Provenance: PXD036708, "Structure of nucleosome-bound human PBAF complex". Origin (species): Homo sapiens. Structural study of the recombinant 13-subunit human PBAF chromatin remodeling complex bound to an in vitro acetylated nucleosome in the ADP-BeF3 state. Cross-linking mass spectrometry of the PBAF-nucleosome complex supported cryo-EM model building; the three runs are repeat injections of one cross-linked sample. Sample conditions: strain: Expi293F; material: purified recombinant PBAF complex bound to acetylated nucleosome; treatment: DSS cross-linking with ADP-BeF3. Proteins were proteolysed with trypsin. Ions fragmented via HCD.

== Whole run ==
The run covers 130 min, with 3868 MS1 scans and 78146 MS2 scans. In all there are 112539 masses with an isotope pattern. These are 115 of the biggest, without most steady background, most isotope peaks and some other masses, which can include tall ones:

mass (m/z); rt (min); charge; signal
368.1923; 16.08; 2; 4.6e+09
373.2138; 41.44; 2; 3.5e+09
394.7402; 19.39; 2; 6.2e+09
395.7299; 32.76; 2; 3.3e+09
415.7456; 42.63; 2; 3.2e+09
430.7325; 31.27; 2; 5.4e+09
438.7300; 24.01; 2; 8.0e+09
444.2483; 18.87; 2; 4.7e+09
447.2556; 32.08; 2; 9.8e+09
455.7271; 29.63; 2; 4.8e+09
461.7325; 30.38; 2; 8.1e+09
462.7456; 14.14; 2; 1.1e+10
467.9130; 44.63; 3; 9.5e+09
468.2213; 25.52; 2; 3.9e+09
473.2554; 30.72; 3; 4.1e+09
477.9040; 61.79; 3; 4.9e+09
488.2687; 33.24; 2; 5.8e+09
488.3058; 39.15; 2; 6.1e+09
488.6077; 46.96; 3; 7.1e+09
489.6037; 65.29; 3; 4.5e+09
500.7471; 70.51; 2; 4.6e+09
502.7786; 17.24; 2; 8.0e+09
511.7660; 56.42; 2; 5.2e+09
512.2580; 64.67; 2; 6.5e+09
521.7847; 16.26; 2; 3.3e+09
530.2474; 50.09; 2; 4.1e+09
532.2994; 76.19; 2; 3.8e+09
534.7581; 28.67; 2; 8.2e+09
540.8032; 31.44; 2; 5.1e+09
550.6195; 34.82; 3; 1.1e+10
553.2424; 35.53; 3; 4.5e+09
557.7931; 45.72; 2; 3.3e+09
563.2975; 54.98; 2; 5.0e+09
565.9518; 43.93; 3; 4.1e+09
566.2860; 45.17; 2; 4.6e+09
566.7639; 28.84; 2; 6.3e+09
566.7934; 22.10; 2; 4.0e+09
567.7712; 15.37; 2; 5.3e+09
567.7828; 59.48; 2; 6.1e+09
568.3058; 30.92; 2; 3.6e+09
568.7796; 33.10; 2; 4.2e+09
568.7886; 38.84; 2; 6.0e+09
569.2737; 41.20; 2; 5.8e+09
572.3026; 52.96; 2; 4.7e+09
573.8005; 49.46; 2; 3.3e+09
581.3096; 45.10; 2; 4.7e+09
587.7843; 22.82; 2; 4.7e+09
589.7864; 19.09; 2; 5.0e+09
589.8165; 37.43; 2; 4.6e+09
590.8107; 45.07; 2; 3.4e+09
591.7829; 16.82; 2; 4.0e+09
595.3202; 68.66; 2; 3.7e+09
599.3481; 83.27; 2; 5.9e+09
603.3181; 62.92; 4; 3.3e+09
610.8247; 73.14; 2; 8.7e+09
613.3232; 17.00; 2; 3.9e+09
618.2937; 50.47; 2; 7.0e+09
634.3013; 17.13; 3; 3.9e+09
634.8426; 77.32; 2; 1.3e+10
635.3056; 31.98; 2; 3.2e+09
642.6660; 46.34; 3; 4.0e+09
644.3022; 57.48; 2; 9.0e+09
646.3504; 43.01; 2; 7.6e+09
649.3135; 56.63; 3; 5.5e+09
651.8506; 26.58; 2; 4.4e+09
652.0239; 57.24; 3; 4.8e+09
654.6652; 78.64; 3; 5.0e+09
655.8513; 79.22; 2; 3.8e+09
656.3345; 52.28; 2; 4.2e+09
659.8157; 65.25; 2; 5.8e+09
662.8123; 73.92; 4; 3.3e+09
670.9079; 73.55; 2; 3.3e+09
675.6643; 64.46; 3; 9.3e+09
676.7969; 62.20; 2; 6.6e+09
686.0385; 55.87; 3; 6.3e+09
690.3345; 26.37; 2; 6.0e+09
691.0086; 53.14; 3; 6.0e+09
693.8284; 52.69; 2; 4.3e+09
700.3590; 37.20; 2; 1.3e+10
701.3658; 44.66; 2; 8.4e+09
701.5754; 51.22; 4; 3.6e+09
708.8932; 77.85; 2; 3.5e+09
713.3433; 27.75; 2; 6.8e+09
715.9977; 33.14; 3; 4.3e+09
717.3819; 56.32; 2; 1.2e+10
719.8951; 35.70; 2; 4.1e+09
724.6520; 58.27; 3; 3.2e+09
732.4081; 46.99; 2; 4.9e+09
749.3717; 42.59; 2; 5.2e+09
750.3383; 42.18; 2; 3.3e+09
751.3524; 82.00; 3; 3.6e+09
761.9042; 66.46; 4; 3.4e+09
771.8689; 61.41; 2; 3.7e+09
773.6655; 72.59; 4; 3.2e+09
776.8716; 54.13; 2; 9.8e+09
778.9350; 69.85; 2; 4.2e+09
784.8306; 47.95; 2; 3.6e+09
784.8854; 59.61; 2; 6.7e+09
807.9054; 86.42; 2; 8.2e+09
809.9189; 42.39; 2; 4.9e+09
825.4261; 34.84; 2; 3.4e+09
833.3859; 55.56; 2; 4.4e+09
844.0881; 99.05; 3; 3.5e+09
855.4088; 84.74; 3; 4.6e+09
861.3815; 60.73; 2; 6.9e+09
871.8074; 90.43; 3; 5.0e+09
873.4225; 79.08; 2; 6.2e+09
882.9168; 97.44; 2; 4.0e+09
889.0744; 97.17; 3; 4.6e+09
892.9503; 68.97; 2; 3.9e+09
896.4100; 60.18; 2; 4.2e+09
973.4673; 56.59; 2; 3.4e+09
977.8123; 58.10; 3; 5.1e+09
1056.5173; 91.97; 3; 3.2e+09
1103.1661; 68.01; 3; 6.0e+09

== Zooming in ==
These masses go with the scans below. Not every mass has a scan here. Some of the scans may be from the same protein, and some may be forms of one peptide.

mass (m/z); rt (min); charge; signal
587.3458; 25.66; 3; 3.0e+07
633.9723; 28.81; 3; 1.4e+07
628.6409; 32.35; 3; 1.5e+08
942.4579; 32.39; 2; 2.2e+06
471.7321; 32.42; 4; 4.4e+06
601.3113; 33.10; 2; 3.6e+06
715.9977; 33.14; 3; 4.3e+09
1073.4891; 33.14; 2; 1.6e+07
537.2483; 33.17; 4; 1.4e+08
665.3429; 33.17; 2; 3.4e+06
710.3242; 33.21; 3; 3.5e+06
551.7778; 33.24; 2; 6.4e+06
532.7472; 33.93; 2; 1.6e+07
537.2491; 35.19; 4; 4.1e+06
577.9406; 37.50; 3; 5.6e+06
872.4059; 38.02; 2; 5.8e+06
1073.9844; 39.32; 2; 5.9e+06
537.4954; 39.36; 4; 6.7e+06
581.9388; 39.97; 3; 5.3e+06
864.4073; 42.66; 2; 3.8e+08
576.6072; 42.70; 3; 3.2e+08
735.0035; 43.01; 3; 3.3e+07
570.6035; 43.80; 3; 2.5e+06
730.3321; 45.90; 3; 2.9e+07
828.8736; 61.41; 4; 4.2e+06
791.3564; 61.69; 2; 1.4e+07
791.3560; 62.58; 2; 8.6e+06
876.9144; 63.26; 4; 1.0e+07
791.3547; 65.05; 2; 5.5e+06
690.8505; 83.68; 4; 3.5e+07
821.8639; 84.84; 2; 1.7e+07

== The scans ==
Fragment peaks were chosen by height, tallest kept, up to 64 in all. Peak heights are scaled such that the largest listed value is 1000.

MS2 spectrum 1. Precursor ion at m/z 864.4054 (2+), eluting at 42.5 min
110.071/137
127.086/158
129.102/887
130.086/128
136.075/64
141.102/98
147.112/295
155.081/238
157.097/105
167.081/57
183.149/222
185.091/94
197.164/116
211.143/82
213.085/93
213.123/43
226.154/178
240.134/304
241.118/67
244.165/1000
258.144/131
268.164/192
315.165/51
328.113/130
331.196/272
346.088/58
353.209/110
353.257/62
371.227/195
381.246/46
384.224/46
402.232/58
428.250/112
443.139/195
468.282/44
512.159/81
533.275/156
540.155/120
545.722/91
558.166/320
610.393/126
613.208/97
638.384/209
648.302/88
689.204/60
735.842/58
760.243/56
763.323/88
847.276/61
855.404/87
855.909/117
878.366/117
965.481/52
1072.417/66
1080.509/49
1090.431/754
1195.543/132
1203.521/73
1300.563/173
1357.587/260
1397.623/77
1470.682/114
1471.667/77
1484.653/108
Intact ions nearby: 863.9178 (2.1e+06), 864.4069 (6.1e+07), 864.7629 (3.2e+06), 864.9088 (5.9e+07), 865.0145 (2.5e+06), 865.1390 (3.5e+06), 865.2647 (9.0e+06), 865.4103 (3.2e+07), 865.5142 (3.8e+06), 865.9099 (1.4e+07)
Sequence: KELGPLPDDDDMASPK [99%]
From: Protein polybromo-1 (PBRM1, Q86U86)
Peaks accounted for:
127.086,internal-GP-CO
129.102,y1-H2O
130.086,y1-NH3
147.112,y1
155.081,internal-GP
157.097,internal-SP-CO
167.081,internal-SP-H2O
183.149,internal-PL-CO
185.091,internal-SP
211.143,internal-PL
213.085,internal-PD
226.154,y2-H2O
240.134,b2-H2O
241.118,b2-NH3
244.165,y2
258.144,b2
268.164,internal-LGP
328.113,internal-PDD
331.196,y3
346.088,internal-DDD
371.227,b3
381.246,internal-LGPL
384.224,y4-H2O
402.232,y4
428.250,b4
443.139,internal-PDDD
533.275,y5
545.722,y10²⁺
558.166,internal-PDDDD
610.393,a6
638.384,b6
648.302,y6
689.204,internal-PDDDDM
735.842,y14²⁺
763.323,y7
855.404,parent-H2O²⁺
855.909,parent-NH3²⁺
878.366,y8
965.481,b9
1072.417,y10-H2O
1080.509,b10
1090.431,y10
1195.543,b11
1203.521,y11
1300.563,y12
1357.587,y13
1397.623,b13
1470.682,y14
1484.653,b14

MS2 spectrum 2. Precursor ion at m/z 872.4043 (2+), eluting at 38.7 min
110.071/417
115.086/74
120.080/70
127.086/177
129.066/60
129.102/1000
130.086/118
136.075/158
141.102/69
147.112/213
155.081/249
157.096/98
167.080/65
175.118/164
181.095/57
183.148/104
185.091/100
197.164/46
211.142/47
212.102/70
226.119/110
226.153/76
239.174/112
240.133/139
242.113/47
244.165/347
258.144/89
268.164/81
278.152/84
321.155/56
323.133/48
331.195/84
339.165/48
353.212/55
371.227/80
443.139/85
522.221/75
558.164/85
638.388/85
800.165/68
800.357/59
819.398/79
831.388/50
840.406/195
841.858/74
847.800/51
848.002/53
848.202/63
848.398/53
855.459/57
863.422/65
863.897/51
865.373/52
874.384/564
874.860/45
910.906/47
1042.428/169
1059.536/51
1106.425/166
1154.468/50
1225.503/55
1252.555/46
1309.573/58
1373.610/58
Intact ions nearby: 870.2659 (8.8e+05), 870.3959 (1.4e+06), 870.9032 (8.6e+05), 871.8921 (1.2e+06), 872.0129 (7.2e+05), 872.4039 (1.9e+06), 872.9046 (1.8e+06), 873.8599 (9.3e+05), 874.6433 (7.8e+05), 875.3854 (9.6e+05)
Compared with scan 1, the neutral mass is about 16.00 Da heavier. Recurring here: scan 1's b2, b3, b6, y1, y2 and y3. Shifted by that mass: that scan's y10 to 1106.425.
Sequence: KELGPLPDDDDM(+15.99)ASPK [90%]
From: Protein polybromo-1 (PBRM1, Q86U86)
Peaks accounted for:
129.102,y1-H2O
130.086,y1-NH3
147.112,y1
226.153,y2-H2O
240.133,b2-H2O
244.165,y2
258.144,b2
331.195,y3
371.227,b3
638.388,b6
840.406,parent-CH4SO²⁺
863.897,parent-NH3²⁺
1042.428,y10-CH4SO
1106.425,y10

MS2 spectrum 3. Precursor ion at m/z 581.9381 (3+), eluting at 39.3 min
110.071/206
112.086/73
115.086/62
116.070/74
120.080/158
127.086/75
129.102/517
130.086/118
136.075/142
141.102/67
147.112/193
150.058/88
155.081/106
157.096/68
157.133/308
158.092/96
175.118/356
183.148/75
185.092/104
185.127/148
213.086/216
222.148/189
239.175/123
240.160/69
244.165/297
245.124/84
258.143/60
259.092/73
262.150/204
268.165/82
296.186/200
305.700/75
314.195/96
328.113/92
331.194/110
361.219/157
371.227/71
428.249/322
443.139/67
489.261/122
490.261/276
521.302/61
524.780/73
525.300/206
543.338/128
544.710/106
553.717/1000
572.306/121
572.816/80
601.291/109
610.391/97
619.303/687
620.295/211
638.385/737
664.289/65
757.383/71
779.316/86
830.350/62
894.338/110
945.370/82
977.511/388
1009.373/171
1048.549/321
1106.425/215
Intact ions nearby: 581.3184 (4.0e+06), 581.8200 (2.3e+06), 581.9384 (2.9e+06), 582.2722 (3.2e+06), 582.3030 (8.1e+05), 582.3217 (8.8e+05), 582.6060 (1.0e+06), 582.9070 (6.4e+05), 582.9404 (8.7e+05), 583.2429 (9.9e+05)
Same neutral mass as scan 2, in a different charge state. The peaks in common include that scan's b2, b3, b6, y1, y2, y3 and y10.
Sequence: KELGPLPDDDDM(+15.99)ASPK [99%]
From: Protein polybromo-1 (PBRM1, Q86U86)
Peaks accounted for:
129.102,y1-H2O
130.086,y1-NH3
147.112,y1
157.096,y3-H2O²⁺
244.165,y2
258.143,b2
268.165,internal-LGP
328.113,internal-PDD
331.194,y3
371.227,b3
428.249,b4
443.139,internal-PDDD
525.300,b5
544.710,y10-H2O²⁺
553.717,y10²⁺
610.391,a6
638.385,b6
664.289,y6
779.316,y7
830.350,y8-CH4SO
894.338,y8
945.370,y9-CH4SO
1009.373,y9
1106.425,y10

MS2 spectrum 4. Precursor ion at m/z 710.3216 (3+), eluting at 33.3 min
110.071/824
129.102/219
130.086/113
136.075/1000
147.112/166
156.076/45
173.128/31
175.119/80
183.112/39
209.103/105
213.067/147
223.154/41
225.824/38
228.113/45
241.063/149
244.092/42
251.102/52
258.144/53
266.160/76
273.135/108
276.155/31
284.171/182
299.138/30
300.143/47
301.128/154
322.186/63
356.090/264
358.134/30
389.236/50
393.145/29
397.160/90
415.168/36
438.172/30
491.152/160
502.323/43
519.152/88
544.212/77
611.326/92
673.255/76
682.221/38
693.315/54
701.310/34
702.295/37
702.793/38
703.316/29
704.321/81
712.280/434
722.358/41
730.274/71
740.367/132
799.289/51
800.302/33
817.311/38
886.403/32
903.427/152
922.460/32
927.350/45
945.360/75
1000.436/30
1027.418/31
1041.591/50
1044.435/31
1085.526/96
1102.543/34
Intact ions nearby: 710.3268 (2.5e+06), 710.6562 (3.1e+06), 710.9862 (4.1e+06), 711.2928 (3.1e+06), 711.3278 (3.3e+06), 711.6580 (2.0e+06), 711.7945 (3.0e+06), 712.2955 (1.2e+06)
Sequence: HYNEEGSQVYN(-17.03)DAHILEK [70%]
From: Protein polybromo-1 (PBRM1, Q86U86), if the peptide is right
Peaks accounted for:
110.071,imm(H)
129.102,y1-H2O
130.086,y1-NH3
136.075,imm(Y)
147.112,y1
209.103,internal-AH
244.092,internal-NE
258.144,y2-H2O
273.135,a2
276.155,y2
301.128,b2
322.186,internal-AHI
389.236,y3
397.160,b3-H2O
415.168,b3
502.323,y4
544.212,b4
673.255,b5
704.321,parent-H2O³⁺
712.280,b6-H2O
730.274,b6
799.289,b7-H2O
817.311,b7
922.460,y8
927.350,b8-H2O
945.360,b8
1027.418,b9-NH3
1044.435,b9
1085.526,y9

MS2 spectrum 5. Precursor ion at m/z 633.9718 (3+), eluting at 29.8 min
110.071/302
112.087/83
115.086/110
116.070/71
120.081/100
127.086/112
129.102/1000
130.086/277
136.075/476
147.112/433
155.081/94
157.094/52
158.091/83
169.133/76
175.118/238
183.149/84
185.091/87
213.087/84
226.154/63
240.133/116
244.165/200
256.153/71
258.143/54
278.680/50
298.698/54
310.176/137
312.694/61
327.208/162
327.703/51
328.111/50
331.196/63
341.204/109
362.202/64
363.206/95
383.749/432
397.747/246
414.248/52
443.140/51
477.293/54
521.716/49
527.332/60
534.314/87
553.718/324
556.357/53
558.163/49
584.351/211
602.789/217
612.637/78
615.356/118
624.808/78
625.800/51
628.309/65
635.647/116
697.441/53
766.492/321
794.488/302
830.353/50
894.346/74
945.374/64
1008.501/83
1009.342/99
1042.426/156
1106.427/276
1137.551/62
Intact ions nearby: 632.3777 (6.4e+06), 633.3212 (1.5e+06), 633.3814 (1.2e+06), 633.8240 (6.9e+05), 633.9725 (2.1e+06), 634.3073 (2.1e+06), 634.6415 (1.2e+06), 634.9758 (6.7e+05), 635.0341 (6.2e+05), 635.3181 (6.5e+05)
Compared with scan 2, this peptide measures about 156.10 Da heavier. The peaks in common include that scan's y1, y2, y3 and y10. Moved by the same mass: scan 2's b2 to 414.248 (b3 here), b3 to 527.332 (b4 here), b6 to 794.488 (b7 here).
Sequence: RKELGPLPDDDDM(+15.99)ASPK [99%]
From: Protein polybromo-1 (PBRM1, Q86U86)
Peaks accounted for:
112.087,imm(R-NH3)
129.102,y1-H2O
130.086,y1-NH3
147.112,y1
226.154,y2-H2O
244.165,y2
328.111,internal-PDD
331.196,y3
341.204,b6²⁺
397.747,b7²⁺
414.248,b3
443.140,internal-PDDD
521.716,y10-CH4SO²⁺
527.332,b4
553.718,y10²⁺
556.357,a5
558.163,internal-PDDDD
584.351,b5
612.637,parent-CH4SO³⁺
766.492,a7
794.488,b7
830.353,y8-CH4SO
894.346,y8
945.374,y9-CH4SO
1042.426,y10-CH4SO
1106.427,y10

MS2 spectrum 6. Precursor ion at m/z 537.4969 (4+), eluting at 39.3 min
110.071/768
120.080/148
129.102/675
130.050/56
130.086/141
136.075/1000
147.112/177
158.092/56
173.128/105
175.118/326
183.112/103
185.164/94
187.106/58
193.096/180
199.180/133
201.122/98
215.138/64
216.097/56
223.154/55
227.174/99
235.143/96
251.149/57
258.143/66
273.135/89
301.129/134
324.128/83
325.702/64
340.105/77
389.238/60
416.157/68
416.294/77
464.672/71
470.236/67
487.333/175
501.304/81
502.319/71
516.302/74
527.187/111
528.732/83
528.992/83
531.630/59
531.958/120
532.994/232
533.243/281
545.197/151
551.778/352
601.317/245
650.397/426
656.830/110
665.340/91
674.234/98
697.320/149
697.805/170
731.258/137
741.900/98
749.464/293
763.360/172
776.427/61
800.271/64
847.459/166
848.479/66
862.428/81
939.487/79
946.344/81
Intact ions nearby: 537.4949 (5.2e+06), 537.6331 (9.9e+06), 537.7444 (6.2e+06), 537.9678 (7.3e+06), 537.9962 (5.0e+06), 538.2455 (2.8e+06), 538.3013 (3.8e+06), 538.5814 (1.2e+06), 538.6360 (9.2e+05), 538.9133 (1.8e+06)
Sequence: HYN(+0.98)EEGSQVYNDAHILEK [99%]
From: Protein polybromo-1 (PBRM1, Q86U86)
Peaks accounted for:
110.071,imm(H)
129.102,y1-H2O
130.086,y1-NH3
136.075,imm(Y)
147.112,y1
199.180,internal-IL-CO
216.097,internal-SQ
223.154,internal-HI-CO
227.174,internal-IL
251.149,internal-HI
258.143,y2-H2O
273.135,a2
301.129,b2
324.128,internal-DAH
389.238,y3
416.157,b3
464.672,b8-H2O²⁺
502.319,y4
527.187,b4-H2O
532.994,parent-H2O⁴⁺
533.243,parent-NH3⁴⁺
545.197,b4
551.778,y9²⁺
601.317,y10²⁺
656.830,y11-NH3²⁺
665.340,y11²⁺
674.234,b5
731.258,b6
800.271,b7-H2O
939.487,y8
946.344,b8

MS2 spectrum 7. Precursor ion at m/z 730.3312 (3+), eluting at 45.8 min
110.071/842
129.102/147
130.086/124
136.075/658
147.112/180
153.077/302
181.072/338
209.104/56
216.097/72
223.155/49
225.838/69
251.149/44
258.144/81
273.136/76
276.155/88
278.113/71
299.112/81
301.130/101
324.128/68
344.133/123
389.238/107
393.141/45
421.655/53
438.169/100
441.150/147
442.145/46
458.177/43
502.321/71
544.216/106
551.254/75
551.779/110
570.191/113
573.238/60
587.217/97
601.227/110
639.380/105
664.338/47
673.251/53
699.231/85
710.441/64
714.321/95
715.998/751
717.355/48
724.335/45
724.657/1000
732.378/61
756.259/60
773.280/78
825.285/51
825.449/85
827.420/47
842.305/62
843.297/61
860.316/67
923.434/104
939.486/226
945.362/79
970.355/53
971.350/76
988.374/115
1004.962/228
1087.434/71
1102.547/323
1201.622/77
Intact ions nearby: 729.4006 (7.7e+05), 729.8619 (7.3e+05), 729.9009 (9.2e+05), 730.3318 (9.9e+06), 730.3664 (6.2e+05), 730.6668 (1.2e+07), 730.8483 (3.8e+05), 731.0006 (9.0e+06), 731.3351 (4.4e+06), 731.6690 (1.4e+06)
Against scan 6, the neutral mass is about 42.01 Da heavier. Shared peaks include that scan's y1, y3, y4, y8 and y9²⁺. Moved by the same mass: that scan's b3 to 458.177, b4 to 587.217, b6 to 773.280, b8 to 988.374.
Sequence: (+43.01)-HYNEEGSQVYNDAHILEK [90%]
From: Protein polybromo-1 (PBRM1, Q86U86)
Peaks accounted for:
110.071,imm(H)
129.102,y1-H2O
130.086,y1-NH3
136.075,imm(Y)
147.112,y1
153.077,a1
181.072,b1
209.104,internal-AH
216.097,internal-SQ
223.155,internal-HI-CO
251.149,internal-HI
258.144,y2-H2O
276.155,y2
278.113,internal-YN
324.128,internal-DAH
344.133,b2
389.238,y3
393.141,internal-YND
421.655,b7-H2O²⁺
438.169,internal-NDAH
441.150,b3-NH3
458.177,b3
502.321,y4
551.779,y9²⁺
570.191,b4-NH3
587.217,b4
639.380,y5
699.231,b5-NH3
724.335,parent-H2O³⁺
724.657,parent-NH3³⁺
756.259,b6-NH3
773.280,b6
825.449,y7
842.305,b7-H2O
860.316,b7
923.434,y16²⁺
939.486,y8
970.355,b8-H2O
971.350,b8-NH3
988.374,b8
1004.962,y17²⁺
1087.434,b9
1102.547,y9
1201.622,y10

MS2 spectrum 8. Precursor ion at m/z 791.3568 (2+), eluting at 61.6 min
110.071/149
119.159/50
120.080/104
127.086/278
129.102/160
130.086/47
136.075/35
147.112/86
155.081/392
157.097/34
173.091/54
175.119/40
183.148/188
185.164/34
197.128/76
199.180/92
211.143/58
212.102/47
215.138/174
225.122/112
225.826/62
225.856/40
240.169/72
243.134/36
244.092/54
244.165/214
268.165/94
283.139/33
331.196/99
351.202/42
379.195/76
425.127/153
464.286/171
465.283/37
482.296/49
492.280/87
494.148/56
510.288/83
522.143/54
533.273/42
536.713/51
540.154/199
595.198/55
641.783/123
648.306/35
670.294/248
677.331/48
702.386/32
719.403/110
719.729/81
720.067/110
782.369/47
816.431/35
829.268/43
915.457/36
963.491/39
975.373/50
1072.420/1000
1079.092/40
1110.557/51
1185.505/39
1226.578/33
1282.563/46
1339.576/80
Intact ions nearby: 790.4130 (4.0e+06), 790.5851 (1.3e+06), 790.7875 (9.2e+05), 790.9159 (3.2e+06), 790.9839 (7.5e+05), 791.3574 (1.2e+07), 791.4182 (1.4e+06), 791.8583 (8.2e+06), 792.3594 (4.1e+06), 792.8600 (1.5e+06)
Sequence: ELGPLPD(-18.01)DDDMASPK [30%]; else ELGPLPDD(-18.01)DDMASPK [30%]; else ELGPLPDDD(-18.01)DMASPK [30%]; else ELGPLPDDDD(-18.01)MASPK [5%]
From: Protein polybromo-1 (PBRM1, Q86U86)
Peaks accounted for (top candidate):
127.086,internal-GP-CO
129.102,y1-H2O
130.086,y1-NH3
147.112,y1
155.081,internal-GP
183.148,internal-PL-CO
211.143,internal-PL
215.138,a2
225.122,b2-H2O
243.134,b2
244.165,y2
268.165,internal-LGP
331.196,y3
379.195,b4-H2O
425.127,internal-PD(-18.01)DD
482.296,a5
492.280,b5-H2O
510.288,b5
533.273,y5
536.713,y10²⁺
540.154,internal-PD(-18.01)DDD
641.783,y12²⁺
648.306,y6
670.294,y13²⁺
975.373,y9
1072.420,y10
1185.505,y11
1282.563,y12
1339.576,y13

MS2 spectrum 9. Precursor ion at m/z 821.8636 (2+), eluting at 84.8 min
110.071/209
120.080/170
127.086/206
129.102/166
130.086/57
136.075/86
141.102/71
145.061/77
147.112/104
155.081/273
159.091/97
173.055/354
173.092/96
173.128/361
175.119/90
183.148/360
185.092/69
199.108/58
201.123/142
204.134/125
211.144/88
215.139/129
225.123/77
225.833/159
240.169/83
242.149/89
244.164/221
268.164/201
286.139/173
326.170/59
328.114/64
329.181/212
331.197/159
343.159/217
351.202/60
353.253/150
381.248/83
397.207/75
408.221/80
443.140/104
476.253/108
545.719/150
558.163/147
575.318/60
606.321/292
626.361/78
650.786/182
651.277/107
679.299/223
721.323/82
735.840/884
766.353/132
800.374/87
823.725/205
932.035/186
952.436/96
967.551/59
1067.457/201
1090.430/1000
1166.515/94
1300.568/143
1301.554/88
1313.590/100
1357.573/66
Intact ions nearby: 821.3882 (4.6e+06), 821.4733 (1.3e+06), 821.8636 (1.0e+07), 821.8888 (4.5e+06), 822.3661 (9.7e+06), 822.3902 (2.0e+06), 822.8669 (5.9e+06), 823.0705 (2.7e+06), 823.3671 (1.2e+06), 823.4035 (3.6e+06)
Compared with scan 1, this peptide measures about 85.08 Da lighter. Recurring here: that scan's y1, y2, y3, y10, y10²⁺, y12 and y14²⁺. Shifted by that mass: that scan's b2 to 173.055 (b1 here), b3 to 286.139 (b2 here), b4 to 343.159 (b3 here).
Sequence: (+43.01)-ELGPLPDDDDMASPK [90%]
From: Protein polybromo-1 (PBRM1, Q86U86)
Peaks accounted for:
129.102,y1-H2O
130.086,y1-NH3
145.061,a1
147.112,y1
173.055,b1
244.164,y2
268.164,internal-LGP
286.139,b2
326.170,internal-LPD
328.114,internal-PDD
331.197,y3
343.159,b3
381.248,internal-LGPL
443.140,internal-PDDD
545.719,y10²⁺
558.163,internal-PDDDD
650.786,y12²⁺
679.299,y13²⁺
735.840,y14²⁺
1090.430,y10
1300.568,y12

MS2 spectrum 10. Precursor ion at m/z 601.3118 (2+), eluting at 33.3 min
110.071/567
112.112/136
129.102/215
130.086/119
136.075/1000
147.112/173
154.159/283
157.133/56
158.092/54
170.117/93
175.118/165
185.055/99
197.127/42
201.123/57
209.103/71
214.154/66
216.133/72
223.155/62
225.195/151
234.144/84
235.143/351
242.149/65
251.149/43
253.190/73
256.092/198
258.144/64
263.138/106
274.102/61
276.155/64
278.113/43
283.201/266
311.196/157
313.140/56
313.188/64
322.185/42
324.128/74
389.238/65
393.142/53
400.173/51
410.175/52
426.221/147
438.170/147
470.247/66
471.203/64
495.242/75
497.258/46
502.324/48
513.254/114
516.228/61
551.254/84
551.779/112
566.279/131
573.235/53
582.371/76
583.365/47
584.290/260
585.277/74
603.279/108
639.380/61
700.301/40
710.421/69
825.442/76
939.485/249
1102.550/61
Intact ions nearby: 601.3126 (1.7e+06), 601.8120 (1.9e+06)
Compared with scan 6, this peptide measures about 945.35 Da lighter. Shared peaks include that scan's y1, y3, y4, y8 and y9²⁺.
Sequence: VYNDAHILEK [99%]
From: Protein polybromo-1 (PBRM1, Q86U86)
Peaks accounted for:
110.071,imm(H)
129.102,y1-H2O
130.086,y1-NH3
136.075,imm(Y)
147.112,y1
209.103,internal-AH
223.155,internal-HI-CO
235.143,a2
251.149,internal-HI
258.144,y2-H2O
263.138,b2
276.155,y2
278.113,internal-YN
322.185,internal-AHI
324.128,internal-DAH
389.238,y3
393.142,internal-YND
438.170,internal-NDAH
470.247,y8²⁺
502.324,y4
551.779,y9²⁺
639.380,y5
700.301,b6
710.421,y6
825.442,y7
939.485,y8
1102.550,y9

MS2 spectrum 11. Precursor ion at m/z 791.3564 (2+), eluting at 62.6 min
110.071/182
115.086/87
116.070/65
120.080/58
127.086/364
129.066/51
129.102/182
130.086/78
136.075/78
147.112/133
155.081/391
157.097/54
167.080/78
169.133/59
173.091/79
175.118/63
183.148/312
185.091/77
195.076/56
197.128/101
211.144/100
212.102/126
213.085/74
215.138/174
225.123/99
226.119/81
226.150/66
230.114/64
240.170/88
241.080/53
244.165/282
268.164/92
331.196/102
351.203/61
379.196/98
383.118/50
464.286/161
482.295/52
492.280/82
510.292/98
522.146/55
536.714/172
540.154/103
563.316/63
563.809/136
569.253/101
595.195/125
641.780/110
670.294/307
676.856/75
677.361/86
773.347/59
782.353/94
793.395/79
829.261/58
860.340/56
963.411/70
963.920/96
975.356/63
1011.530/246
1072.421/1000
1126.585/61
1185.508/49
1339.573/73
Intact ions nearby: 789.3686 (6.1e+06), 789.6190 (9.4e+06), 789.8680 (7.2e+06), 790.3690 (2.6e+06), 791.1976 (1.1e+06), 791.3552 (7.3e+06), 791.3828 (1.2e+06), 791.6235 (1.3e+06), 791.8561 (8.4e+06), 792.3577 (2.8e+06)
Sequence: ELGPLPDDD(-18.01)DMASPK [30%]; else ELGPLPDD(-18.01)DDMASPK [30%]; else ELGPLPDDDD(-18.01)MASPK [30%]
From: Protein polybromo-1 (PBRM1, Q86U86)
Peaks accounted for (top candidate):
129.102,y1-H2O
130.086,y1-NH3
147.112,y1
215.138,a2
225.123,b2-H2O
244.165,y2
268.164,internal-LGP
331.196,y3
379.196,b4-H2O
482.295,a5
492.280,b5-H2O
510.292,b5
536.714,y10²⁺
540.154,internal-PDDD(-18.01)D
641.780,y12²⁺
670.294,y13²⁺
782.353,parent-H2O²⁺
860.340,y8
975.356,y9
1072.421,y10
1185.508,y11
1339.573,y13

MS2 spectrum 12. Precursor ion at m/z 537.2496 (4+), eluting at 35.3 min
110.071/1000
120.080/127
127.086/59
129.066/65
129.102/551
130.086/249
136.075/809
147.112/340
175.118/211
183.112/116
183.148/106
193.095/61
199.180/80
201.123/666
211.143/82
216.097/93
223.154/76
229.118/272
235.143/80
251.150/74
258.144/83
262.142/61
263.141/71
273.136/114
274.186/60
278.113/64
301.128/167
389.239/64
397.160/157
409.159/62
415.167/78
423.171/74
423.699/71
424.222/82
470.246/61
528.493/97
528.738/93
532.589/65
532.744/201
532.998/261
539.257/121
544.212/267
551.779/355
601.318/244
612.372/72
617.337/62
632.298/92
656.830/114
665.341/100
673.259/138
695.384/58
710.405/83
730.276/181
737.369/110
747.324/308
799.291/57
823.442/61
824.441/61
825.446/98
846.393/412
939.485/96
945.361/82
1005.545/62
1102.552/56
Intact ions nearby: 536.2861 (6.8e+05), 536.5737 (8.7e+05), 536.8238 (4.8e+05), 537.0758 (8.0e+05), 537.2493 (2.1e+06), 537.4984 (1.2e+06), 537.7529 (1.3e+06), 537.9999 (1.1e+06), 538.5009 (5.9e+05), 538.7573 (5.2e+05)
Relative to scan 6, the neutral mass is about 0.99 Da lighter. The peaks in common include scan 6's b2, y1, y3, y8, y9²⁺, y10²⁺ and y11²⁺. Moved by the same mass: scan 6's b3 to 415.167, b4 to 544.212, b5 to 673.259, b6 to 730.276, b8 to 945.361.
Sequence: HYNEEGSQVYNDAHILEK [99%]
From: Protein polybromo-1 (PBRM1, Q86U86)
Peaks accounted for:
110.071,imm(H)
129.102,y1-H2O
130.086,y1-NH3
136.075,imm(Y)
147.112,y1
216.097,internal-SQ
223.154,internal-HI-CO
235.143,internal-VY-CO
251.150,internal-HI
258.144,y2-H2O
263.141,internal-VY
273.136,a2
278.113,internal-YN
301.128,b2
389.239,y3
397.160,b3-H2O
409.159,b7²⁺
415.167,b3
470.246,y8²⁺
532.744,parent-H2O⁴⁺
532.998,parent-NH3⁴⁺
544.212,b4
551.779,y9²⁺
601.318,y10²⁺
656.830,y11-NH3²⁺
665.341,y11²⁺
673.259,b5
730.276,b6
737.369,y13²⁺
799.291,b7-H2O
825.446,y7
939.485,y8
945.361,b8
1102.552,y9

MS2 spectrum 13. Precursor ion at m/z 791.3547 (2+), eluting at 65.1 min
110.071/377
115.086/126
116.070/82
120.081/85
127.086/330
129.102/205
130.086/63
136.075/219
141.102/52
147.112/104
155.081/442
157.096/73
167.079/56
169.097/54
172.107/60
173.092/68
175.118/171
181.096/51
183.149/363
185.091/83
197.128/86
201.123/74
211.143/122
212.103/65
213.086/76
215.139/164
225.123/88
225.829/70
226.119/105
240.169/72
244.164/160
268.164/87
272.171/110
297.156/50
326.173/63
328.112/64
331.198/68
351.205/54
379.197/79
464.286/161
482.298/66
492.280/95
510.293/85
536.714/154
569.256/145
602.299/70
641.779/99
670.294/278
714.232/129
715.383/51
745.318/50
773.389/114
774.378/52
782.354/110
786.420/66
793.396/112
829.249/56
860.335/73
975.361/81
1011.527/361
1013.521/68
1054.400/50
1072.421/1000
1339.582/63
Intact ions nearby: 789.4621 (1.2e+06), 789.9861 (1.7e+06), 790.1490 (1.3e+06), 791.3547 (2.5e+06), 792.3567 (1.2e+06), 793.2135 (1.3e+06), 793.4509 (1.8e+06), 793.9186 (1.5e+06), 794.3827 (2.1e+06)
Sequence: ELGPLPDDDD(-18.01)MASPK [40%]; else ELGPLPDDD(-18.01)DMASPK [40%]; else ELGPLPDD(-18.01)DDMASPK [5%]
From: Protein polybromo-1 (PBRM1, Q86U86)
Peaks accounted for (top candidate):
129.102,y1-H2O
130.086,y1-NH3
147.112,y1
215.139,a2
225.123,b2-H2O
244.164,y2
268.164,internal-LGP
328.112,internal-PDD
331.198,y3
379.197,b4-H2O
482.298,a5
492.280,b5-H2O
510.293,b5
536.714,y10²⁺
641.779,y12²⁺
670.294,y13²⁺
745.318,y7
782.354,parent-H2O²⁺
860.335,y8
975.361,y9
1054.400,y10-H2O
1072.421,y10
1339.582,y13

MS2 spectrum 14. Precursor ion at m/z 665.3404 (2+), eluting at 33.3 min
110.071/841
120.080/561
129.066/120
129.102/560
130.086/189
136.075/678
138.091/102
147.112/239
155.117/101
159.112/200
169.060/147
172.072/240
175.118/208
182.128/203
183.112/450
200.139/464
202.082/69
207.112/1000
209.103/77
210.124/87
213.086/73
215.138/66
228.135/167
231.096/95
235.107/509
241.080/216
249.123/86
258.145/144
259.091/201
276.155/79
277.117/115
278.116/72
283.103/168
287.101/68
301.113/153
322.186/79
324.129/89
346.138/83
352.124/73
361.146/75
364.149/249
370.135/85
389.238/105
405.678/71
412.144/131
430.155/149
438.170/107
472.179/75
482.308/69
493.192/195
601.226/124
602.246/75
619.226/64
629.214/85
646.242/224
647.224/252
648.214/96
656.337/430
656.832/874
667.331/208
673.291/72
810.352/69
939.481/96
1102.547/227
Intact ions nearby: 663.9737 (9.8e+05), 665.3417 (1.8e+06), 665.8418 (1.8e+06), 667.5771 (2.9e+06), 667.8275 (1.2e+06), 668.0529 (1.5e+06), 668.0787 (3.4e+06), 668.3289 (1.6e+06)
Relative to scan 10, the neutral mass is about 128.06 Da heavier. The peaks in common include that scan's y1, y2, y3, y8 and y9.
Sequence: QVYNDAHILEK [99%]
From: Protein polybromo-1 (PBRM1, Q86U86)
Peaks accounted for:
110.071,imm(H)
129.102,y1-H2O
130.086,y1-NH3
136.075,imm(Y)
147.112,y1
200.139,a2
210.124,b2-H2O
228.135,b2
258.145,y2-H2O
276.155,y2
301.113,internal-NDA
322.186,internal-AHI
324.129,internal-DAH
389.238,y3
405.678,b7-H2O²⁺
438.170,internal-NDAH
602.246,b5-H2O
656.337,parent-H2O²⁺
656.832,parent-NH3²⁺
673.291,b6-H2O
810.352,b7-H2O
939.481,y8
1102.547,y9

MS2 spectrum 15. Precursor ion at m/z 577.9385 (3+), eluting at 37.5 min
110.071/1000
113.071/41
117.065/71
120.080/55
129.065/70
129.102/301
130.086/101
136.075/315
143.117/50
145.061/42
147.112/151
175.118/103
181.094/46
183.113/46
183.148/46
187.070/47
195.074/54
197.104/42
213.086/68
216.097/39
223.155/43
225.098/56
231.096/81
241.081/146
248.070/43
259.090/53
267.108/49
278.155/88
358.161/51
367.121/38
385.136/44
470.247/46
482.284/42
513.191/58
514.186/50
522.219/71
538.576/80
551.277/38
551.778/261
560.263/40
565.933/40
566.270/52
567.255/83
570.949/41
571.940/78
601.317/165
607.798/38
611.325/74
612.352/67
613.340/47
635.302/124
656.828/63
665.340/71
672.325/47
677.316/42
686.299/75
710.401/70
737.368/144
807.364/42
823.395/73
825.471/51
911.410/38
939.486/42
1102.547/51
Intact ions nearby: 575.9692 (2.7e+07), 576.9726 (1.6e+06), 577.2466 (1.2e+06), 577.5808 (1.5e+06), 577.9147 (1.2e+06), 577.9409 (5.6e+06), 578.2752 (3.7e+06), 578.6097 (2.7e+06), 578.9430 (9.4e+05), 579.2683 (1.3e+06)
Compared with scan 14, the neutral mass is about 402.13 Da heavier. Recurring here: scan 14's y1, y8 and y9.
Sequence: EEGSQVYNDAHILEK [85%]
From: Protein polybromo-1 (PBRM1, Q86U86)
Peaks accounted for:
110.071,imm(H)
117.065,internal-GS-CO
129.102,y1-H2O
130.086,y1-NH3
136.075,imm(Y)
145.061,internal-GS
147.112,y1
187.070,internal-EG
216.097,internal-SQ
231.096,a2
241.081,b2-H2O
259.090,b2
385.136,b4-H2O
470.247,y8²⁺
513.191,b5-H2O
551.778,y9²⁺
571.940,parent-H2O³⁺
601.317,y10²⁺
656.828,y11-NH3²⁺
665.340,y11²⁺
737.368,y13²⁺
939.486,y8
1102.547,y9

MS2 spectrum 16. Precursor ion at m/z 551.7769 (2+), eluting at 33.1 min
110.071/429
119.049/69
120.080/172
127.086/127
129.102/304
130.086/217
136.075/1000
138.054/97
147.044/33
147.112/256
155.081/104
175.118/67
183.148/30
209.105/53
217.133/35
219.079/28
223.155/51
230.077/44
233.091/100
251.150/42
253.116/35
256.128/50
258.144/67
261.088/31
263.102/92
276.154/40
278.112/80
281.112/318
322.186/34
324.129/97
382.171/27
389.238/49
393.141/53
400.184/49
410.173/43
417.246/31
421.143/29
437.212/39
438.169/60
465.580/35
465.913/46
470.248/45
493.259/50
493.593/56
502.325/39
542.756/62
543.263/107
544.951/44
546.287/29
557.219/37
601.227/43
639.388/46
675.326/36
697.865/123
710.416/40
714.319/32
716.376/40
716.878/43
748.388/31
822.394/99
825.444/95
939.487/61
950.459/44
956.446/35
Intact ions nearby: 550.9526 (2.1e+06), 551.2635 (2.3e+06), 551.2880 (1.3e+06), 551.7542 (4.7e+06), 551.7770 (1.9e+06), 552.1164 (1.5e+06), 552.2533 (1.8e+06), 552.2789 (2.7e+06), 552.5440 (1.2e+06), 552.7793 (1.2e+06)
Compared with scan 10, the neutral mass is about 99.07 Da lighter. Recurring here: scan 10's y2, y3, y4, y5, y6, y7, y8 and y8²⁺.
Sequence: YNDAHILEK [99%]
From: Protein polybromo-1 (PBRM1, Q86U86)
Peaks accounted for:
110.071,imm(H)
129.102,y1-H2O
130.086,y1-NH3
136.075,imm(Y)
147.112,y1
209.105,internal-AH
223.155,internal-HI-CO
230.077,internal-ND
251.150,internal-HI
258.144,y2-H2O
261.088,b2-NH3
276.154,y2
278.112,b2
322.186,internal-AHI
324.129,internal-DAH
389.238,y3
393.141,b3
437.212,internal-DAHI
438.169,internal-NDAH
470.248,y8²⁺
502.325,y4
543.263,parent-NH3²⁺
639.388,y5
710.416,y6
714.319,b6
825.444,y7
939.487,y8
956.446,b8

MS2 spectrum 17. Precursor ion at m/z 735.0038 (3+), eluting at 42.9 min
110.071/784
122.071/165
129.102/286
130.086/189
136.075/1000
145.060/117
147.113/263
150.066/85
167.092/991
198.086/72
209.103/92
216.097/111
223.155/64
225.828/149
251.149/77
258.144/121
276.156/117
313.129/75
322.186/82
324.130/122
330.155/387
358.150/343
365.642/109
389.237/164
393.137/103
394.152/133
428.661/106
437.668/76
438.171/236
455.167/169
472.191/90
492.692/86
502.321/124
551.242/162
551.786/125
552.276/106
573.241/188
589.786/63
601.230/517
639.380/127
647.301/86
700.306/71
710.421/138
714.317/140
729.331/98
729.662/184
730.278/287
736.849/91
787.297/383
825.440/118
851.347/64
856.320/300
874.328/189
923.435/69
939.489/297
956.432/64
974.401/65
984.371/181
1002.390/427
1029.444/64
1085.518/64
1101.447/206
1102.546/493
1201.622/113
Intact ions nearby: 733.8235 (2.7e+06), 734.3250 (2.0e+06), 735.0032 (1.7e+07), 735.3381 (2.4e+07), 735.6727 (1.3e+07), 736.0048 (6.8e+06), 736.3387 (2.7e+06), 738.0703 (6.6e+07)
Compared with scan 12, this peptide measures about 57.02 Da heavier. Recurring here: scan 12's y1, y3, y7, y8, y9 and y9²⁺. Shifted by that mass: that scan's b2 to 358.150, b3 to 472.191, b4 to 601.230, b5 to 730.278, b6 to 787.297.
Sequence: (+57.02)-HYNEEGSQVYNDAHILEK [55%]; else H(+57.02)YNEEGSQVYNDAHILEK [20%]
From: Protein polybromo-1 (PBRM1, Q86U86), if the peptide is right
Peaks accounted for (top candidate):
110.071,imm(H)
129.102,y1-H2O
130.086,y1-NH3
136.075,imm(Y)
145.060,internal-GS
147.113,y1
167.092,a1
198.086,internal-SQ-H2O
209.103,internal-AH
216.097,internal-SQ
223.155,internal-HI-CO
251.149,internal-HI
258.144,y2-H2O
276.156,y2
322.186,internal-AHI
324.130,internal-DAH
330.155,a2
358.150,b2
365.642,b5²⁺
389.237,y3
393.137,internal-YND
394.152,b6²⁺
428.661,b7-H2O²⁺
437.668,b7²⁺
438.171,internal-NDAH
455.167,b3-NH3
472.191,b3
492.692,b8-H2O²⁺
502.321,y4
551.242,b9²⁺
551.786,y9²⁺
573.241,a4
601.230,b4
639.380,y5
710.421,y6
729.331,parent-NH3³⁺
729.662,parent-NH3³⁺ 13C
730.278,b5
787.297,b6
825.440,y7
851.347,b14²⁺
856.320,b7-H2O
874.328,b7
923.435,y16²⁺
939.489,y8
984.371,b8-H2O
1002.390,b8
1085.518,y9-NH3
1101.447,b9
1102.546,y9
1201.622,y10

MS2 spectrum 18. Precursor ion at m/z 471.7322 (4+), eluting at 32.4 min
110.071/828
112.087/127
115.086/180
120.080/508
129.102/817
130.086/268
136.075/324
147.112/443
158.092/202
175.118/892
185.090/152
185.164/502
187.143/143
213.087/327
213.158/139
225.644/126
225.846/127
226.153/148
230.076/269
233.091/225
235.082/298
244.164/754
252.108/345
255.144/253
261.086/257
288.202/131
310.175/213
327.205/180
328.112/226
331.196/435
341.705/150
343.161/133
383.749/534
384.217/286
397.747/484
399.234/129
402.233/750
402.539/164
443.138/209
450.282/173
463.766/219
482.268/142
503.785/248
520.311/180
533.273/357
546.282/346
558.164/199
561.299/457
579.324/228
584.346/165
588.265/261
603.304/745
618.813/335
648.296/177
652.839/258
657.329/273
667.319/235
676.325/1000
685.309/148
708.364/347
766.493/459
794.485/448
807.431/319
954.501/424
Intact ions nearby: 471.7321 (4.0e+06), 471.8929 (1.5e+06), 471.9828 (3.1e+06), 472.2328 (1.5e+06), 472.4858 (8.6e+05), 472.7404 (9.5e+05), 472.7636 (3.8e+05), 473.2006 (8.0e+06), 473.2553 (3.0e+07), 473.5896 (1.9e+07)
Compared with scan 5, this peptide measures about 15.99 Da lighter. Shared peaks include that scan's b5, b7, b7²⁺, y1, y2 and y3.
Sequence: RKELGPLPDDDDMASPK [99%]
From: Protein polybromo-1 (PBRM1, Q86U86)
Peaks accounted for:
112.087,imm(R-NH3)
129.102,y1-H2O
130.086,y1-NH3
147.112,y1
226.153,y2-H2O
244.164,y2
328.112,internal-PDD
331.196,y3
397.747,b7²⁺
402.233,y4
443.138,internal-PDDD
503.785,b9²⁺
533.273,y5
558.164,internal-PDDDD
561.299,b10²⁺
584.346,b5
618.813,b11²⁺
648.296,y6
667.319,b12-H2O²⁺
676.325,b12²⁺
766.493,a7
794.485,b7

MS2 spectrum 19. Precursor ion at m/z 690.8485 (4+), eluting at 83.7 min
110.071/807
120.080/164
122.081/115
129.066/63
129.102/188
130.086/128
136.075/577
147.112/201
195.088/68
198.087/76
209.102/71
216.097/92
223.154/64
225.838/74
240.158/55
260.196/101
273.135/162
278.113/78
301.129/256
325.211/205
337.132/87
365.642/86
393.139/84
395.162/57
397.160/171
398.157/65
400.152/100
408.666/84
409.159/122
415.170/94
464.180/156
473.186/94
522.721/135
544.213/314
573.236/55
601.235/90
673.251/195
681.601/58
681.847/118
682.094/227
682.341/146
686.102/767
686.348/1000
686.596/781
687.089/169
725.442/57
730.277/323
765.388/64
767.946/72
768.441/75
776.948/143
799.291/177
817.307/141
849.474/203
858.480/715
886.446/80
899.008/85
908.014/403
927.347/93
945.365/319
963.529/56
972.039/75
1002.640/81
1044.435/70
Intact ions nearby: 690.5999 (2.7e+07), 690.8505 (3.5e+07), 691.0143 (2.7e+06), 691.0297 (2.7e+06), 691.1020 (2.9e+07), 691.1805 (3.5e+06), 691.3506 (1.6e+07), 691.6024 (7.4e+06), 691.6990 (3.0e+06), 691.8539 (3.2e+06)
Sequence: HYNEEGSQVYNDAHILEKLLKEK as its M+3 isotope [75%]; else HYNEEGSQVYN(+0.98)DAHILEKLLKEK as its M+2 isotope [15%]
From: Protein polybromo-1 (PBRM1, Q86U86)
Peaks accounted for (top candidate):
110.071,imm(H)
129.102,y1-H2O
130.086,y1-NH3
136.075,imm(Y)
147.112,y1
273.135,a2
301.129,b2
337.132,b5²⁺
365.642,b6²⁺
393.139,internal-YND
397.160,b3-H2O
400.152,b7-H2O²⁺
409.159,b7²⁺
415.170,b3
464.180,b8-H2O²⁺
473.186,b8²⁺
522.721,b9²⁺
544.213,b4
673.251,b5
730.277,b6
799.291,b7-H2O
817.307,b7
927.347,b8-H2O
945.365,b8
1044.435,b9

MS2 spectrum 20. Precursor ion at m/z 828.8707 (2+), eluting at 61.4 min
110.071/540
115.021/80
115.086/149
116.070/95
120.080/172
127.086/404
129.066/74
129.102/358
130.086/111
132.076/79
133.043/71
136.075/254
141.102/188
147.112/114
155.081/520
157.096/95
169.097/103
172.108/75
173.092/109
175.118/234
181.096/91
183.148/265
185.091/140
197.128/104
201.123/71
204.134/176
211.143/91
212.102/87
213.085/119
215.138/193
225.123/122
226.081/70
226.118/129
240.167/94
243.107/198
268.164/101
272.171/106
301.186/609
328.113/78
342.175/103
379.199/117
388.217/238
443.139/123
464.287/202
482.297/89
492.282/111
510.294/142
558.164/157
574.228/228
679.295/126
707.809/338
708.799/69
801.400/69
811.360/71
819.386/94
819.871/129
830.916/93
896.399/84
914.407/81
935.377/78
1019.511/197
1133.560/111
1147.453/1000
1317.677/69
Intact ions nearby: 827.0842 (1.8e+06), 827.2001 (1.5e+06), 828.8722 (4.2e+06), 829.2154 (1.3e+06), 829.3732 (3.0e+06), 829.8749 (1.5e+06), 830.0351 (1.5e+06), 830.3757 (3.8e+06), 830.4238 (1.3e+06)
Sequence: no reliable match

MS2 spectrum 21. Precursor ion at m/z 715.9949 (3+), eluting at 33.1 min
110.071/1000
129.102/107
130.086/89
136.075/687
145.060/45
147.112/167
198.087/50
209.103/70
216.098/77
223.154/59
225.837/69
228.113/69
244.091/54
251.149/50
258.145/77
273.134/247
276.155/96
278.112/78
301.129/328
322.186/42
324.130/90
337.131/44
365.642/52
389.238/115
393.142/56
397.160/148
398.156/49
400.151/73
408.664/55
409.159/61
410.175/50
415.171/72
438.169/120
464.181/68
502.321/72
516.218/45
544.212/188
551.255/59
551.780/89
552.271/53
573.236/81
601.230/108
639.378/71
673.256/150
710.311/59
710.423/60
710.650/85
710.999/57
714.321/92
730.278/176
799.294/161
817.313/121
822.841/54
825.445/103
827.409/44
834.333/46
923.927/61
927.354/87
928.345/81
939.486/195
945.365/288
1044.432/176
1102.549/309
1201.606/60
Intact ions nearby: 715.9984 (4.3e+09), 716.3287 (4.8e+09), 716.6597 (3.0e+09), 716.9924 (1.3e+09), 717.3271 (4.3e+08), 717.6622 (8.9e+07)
Same neutral mass as scan 12, in a different charge state, but 2 min earlier. Shared peaks include scan 12's b7²⁺, b8, y1, y3, y7, y8, y9 and y9²⁺.
Sequence: HYNEEGSQVYNDAHILEK [99%]
From: Protein polybromo-1 (PBRM1, Q86U86)
Peaks accounted for:
110.071,imm(H)
129.102,y1-H2O
130.086,y1-NH3
136.075,imm(Y)
145.060,internal-GS
147.112,y1
198.087,internal-SQ-H2O
209.103,internal-AH
216.098,internal-SQ
223.154,internal-HI-CO
244.091,internal-NE
251.149,internal-HI
258.145,y2-H2O
273.134,a2
276.155,y2
278.112,internal-YN
301.129,b2
322.186,internal-AHI
324.130,internal-DAH
337.131,b5²⁺
365.642,b6²⁺
389.238,y3
393.142,internal-YND
397.160,b3-H2O
400.151,b7-H2O²⁺
409.159,b7²⁺
415.171,b3
438.169,internal-NDAH
464.181,b8-H2O²⁺
502.321,y4
516.218,a4
544.212,b4
551.780,y9²⁺
639.378,y5
673.256,b5
710.423,y6
730.278,b6
799.294,b7-H2O
817.313,b7
822.841,b14²⁺
825.445,y7
927.354,b8-H2O
928.345,b8-NH3
939.486,y8
945.365,b8
1044.432,b9
1102.549,y9
1201.606,y10

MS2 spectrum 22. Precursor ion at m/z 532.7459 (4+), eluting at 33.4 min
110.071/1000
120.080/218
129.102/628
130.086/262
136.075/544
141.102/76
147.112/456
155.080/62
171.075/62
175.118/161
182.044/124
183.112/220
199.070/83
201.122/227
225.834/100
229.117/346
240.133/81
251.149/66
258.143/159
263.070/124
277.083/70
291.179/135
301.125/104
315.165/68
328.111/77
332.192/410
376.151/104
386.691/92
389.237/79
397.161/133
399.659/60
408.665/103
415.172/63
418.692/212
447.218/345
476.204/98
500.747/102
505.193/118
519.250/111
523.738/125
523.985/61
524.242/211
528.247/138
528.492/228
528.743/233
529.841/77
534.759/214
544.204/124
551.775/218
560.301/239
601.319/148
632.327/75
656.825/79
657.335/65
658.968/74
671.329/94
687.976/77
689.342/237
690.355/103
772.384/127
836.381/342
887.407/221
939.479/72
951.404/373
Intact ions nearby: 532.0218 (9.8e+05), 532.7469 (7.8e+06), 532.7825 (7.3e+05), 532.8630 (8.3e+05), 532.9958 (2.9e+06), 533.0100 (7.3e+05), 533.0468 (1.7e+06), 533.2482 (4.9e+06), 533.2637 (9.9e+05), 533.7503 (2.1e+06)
Sequence: HYNEEGS(-18.01)QVYNDAHILEK [25%]; else HYNEE(-18.01)GSQVYNDAHILEK [15%]
From: Protein polybromo-1 (PBRM1, Q86U86), if the peptide is right
Peaks accounted for (top candidate):
110.071,imm(H)
129.102,y1-H2O
130.086,y1-NH3
136.075,imm(Y)
147.112,y1
258.143,y2-H2O
301.125,b2
389.237,y3
397.161,b3-H2O
415.172,b3
505.193,b9-NH3²⁺
528.247,parent-H2O⁴⁺
528.492,parent-NH3⁴⁺
528.743,parent-NH3⁴⁺ 13C
544.204,b4
551.775,y9²⁺
601.319,y10²⁺
656.825,y11-NH3²⁺
939.479,y8

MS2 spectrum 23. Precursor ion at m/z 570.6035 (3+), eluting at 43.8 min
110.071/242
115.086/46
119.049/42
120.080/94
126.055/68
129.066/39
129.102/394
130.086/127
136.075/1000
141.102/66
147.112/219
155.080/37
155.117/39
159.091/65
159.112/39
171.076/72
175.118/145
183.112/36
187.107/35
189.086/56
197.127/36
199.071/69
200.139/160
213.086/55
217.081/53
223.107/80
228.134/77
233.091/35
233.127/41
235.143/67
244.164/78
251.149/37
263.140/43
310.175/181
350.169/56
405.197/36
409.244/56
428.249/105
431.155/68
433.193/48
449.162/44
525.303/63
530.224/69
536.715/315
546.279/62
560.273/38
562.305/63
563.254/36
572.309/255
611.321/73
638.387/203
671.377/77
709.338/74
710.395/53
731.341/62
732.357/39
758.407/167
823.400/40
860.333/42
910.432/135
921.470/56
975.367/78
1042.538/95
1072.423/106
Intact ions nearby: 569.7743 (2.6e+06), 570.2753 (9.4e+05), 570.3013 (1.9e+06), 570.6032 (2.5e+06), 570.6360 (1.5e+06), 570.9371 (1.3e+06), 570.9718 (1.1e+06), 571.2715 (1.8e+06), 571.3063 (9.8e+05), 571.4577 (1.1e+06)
Sequence: KELGPLPDD(-18.01)DDMASPK [10%]; else KELGPLPDDD(-18.01)DMASPK [10%]; else KELGPLPDDDD(-18.01)MASPK [10%]; else KELGPLPDDDDMAS(-18.01)PK [5%]
From: Protein polybromo-1 (PBRM1, Q86U86), if the peptide is right
Peaks accounted for (top candidate):
129.102,y1-H2O
130.086,y1-NH3
147.112,y1
244.164,y2
428.249,b4
525.303,b5
536.715,y10²⁺
638.387,b6
975.367,y9
1072.423,y10

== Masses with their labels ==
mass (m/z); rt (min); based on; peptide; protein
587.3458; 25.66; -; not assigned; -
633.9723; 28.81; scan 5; RKELGPLPDDDDM(+15.99)ASPK; PBRM1
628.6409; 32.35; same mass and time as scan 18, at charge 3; RKELGPLPDDDDMASPK; PBRM1
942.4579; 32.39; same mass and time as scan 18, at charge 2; RKELGPLPDDDDMASPK; PBRM1
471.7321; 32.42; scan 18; RKELGPLPDDDDMASPK; PBRM1
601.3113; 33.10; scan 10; VYNDAHILEK; PBRM1
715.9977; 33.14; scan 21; HYNEEGSQVYNDAHILEK; PBRM1
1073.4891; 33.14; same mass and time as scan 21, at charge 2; HYNEEGSQVYNDAHILEK; PBRM1
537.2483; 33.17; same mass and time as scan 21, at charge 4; HYNEEGSQVYNDAHILEK; PBRM1
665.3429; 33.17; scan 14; QVYNDAHILEK; PBRM1
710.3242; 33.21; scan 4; HYNEEGSQVYN(-17.03)DAHILEK (uncertain); PBRM1, if the peptide is right
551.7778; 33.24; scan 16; YNDAHILEK; PBRM1
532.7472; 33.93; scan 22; HYNEEGS(-18.01)QVYNDAHILEK (only a guess); PBRM1, if the peptide is right
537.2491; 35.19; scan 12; HYNEEGSQVYNDAHILEK; PBRM1
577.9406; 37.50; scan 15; EEGSQVYNDAHILEK; PBRM1
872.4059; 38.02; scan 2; KELGPLPDDDDM(+15.99)ASPK; PBRM1
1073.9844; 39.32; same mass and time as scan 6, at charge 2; HYN(+0.98)EEGSQVYNDAHILEK; PBRM1
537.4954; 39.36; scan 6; HYN(+0.98)EEGSQVYNDAHILEK; PBRM1
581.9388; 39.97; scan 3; KELGPLPDDDDM(+15.99)ASPK; PBRM1
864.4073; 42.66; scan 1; KELGPLPDDDDMASPK; PBRM1
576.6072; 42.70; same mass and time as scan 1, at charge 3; KELGPLPDDDDMASPK; PBRM1
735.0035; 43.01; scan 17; (+57.02)-HYNEEGSQVYNDAHILEK (uncertain); PBRM1, if the peptide is right
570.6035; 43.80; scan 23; KELGPLPDD(-18.01)DDMASPK (only a guess); PBRM1, if the peptide is right
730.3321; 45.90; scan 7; (+43.01)-HYNEEGSQVYNDAHILEK; PBRM1
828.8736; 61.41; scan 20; not assigned; -
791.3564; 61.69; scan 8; ELGPLPD(-18.01)DDDMASPK (site uncertain); PBRM1
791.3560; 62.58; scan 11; ELGPLPDDD(-18.01)DMASPK (site uncertain); PBRM1
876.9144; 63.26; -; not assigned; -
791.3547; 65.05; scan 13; ELGPLPDDDD(-18.01)MASPK (site uncertain); PBRM1
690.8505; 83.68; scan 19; HYNEEGSQVYNDAHILEKLLKEK as its M+3 isotope (uncertain); PBRM1
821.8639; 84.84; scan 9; (+43.01)-ELGPLPDDDDMASPK; PBRM1

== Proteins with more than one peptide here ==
- Scans 1, 2, 3, 5, 6, 7, 8, 9, 10, 11, 12, 13, 14, 15, 16, 18, 19 and 21: 9 peptides of Protein polybromo-1 (PBRM1, Q86U86). These scans cover residues 599-638 of its 1689 residues. Scans 4, 17, 22 and 23 may belong here too.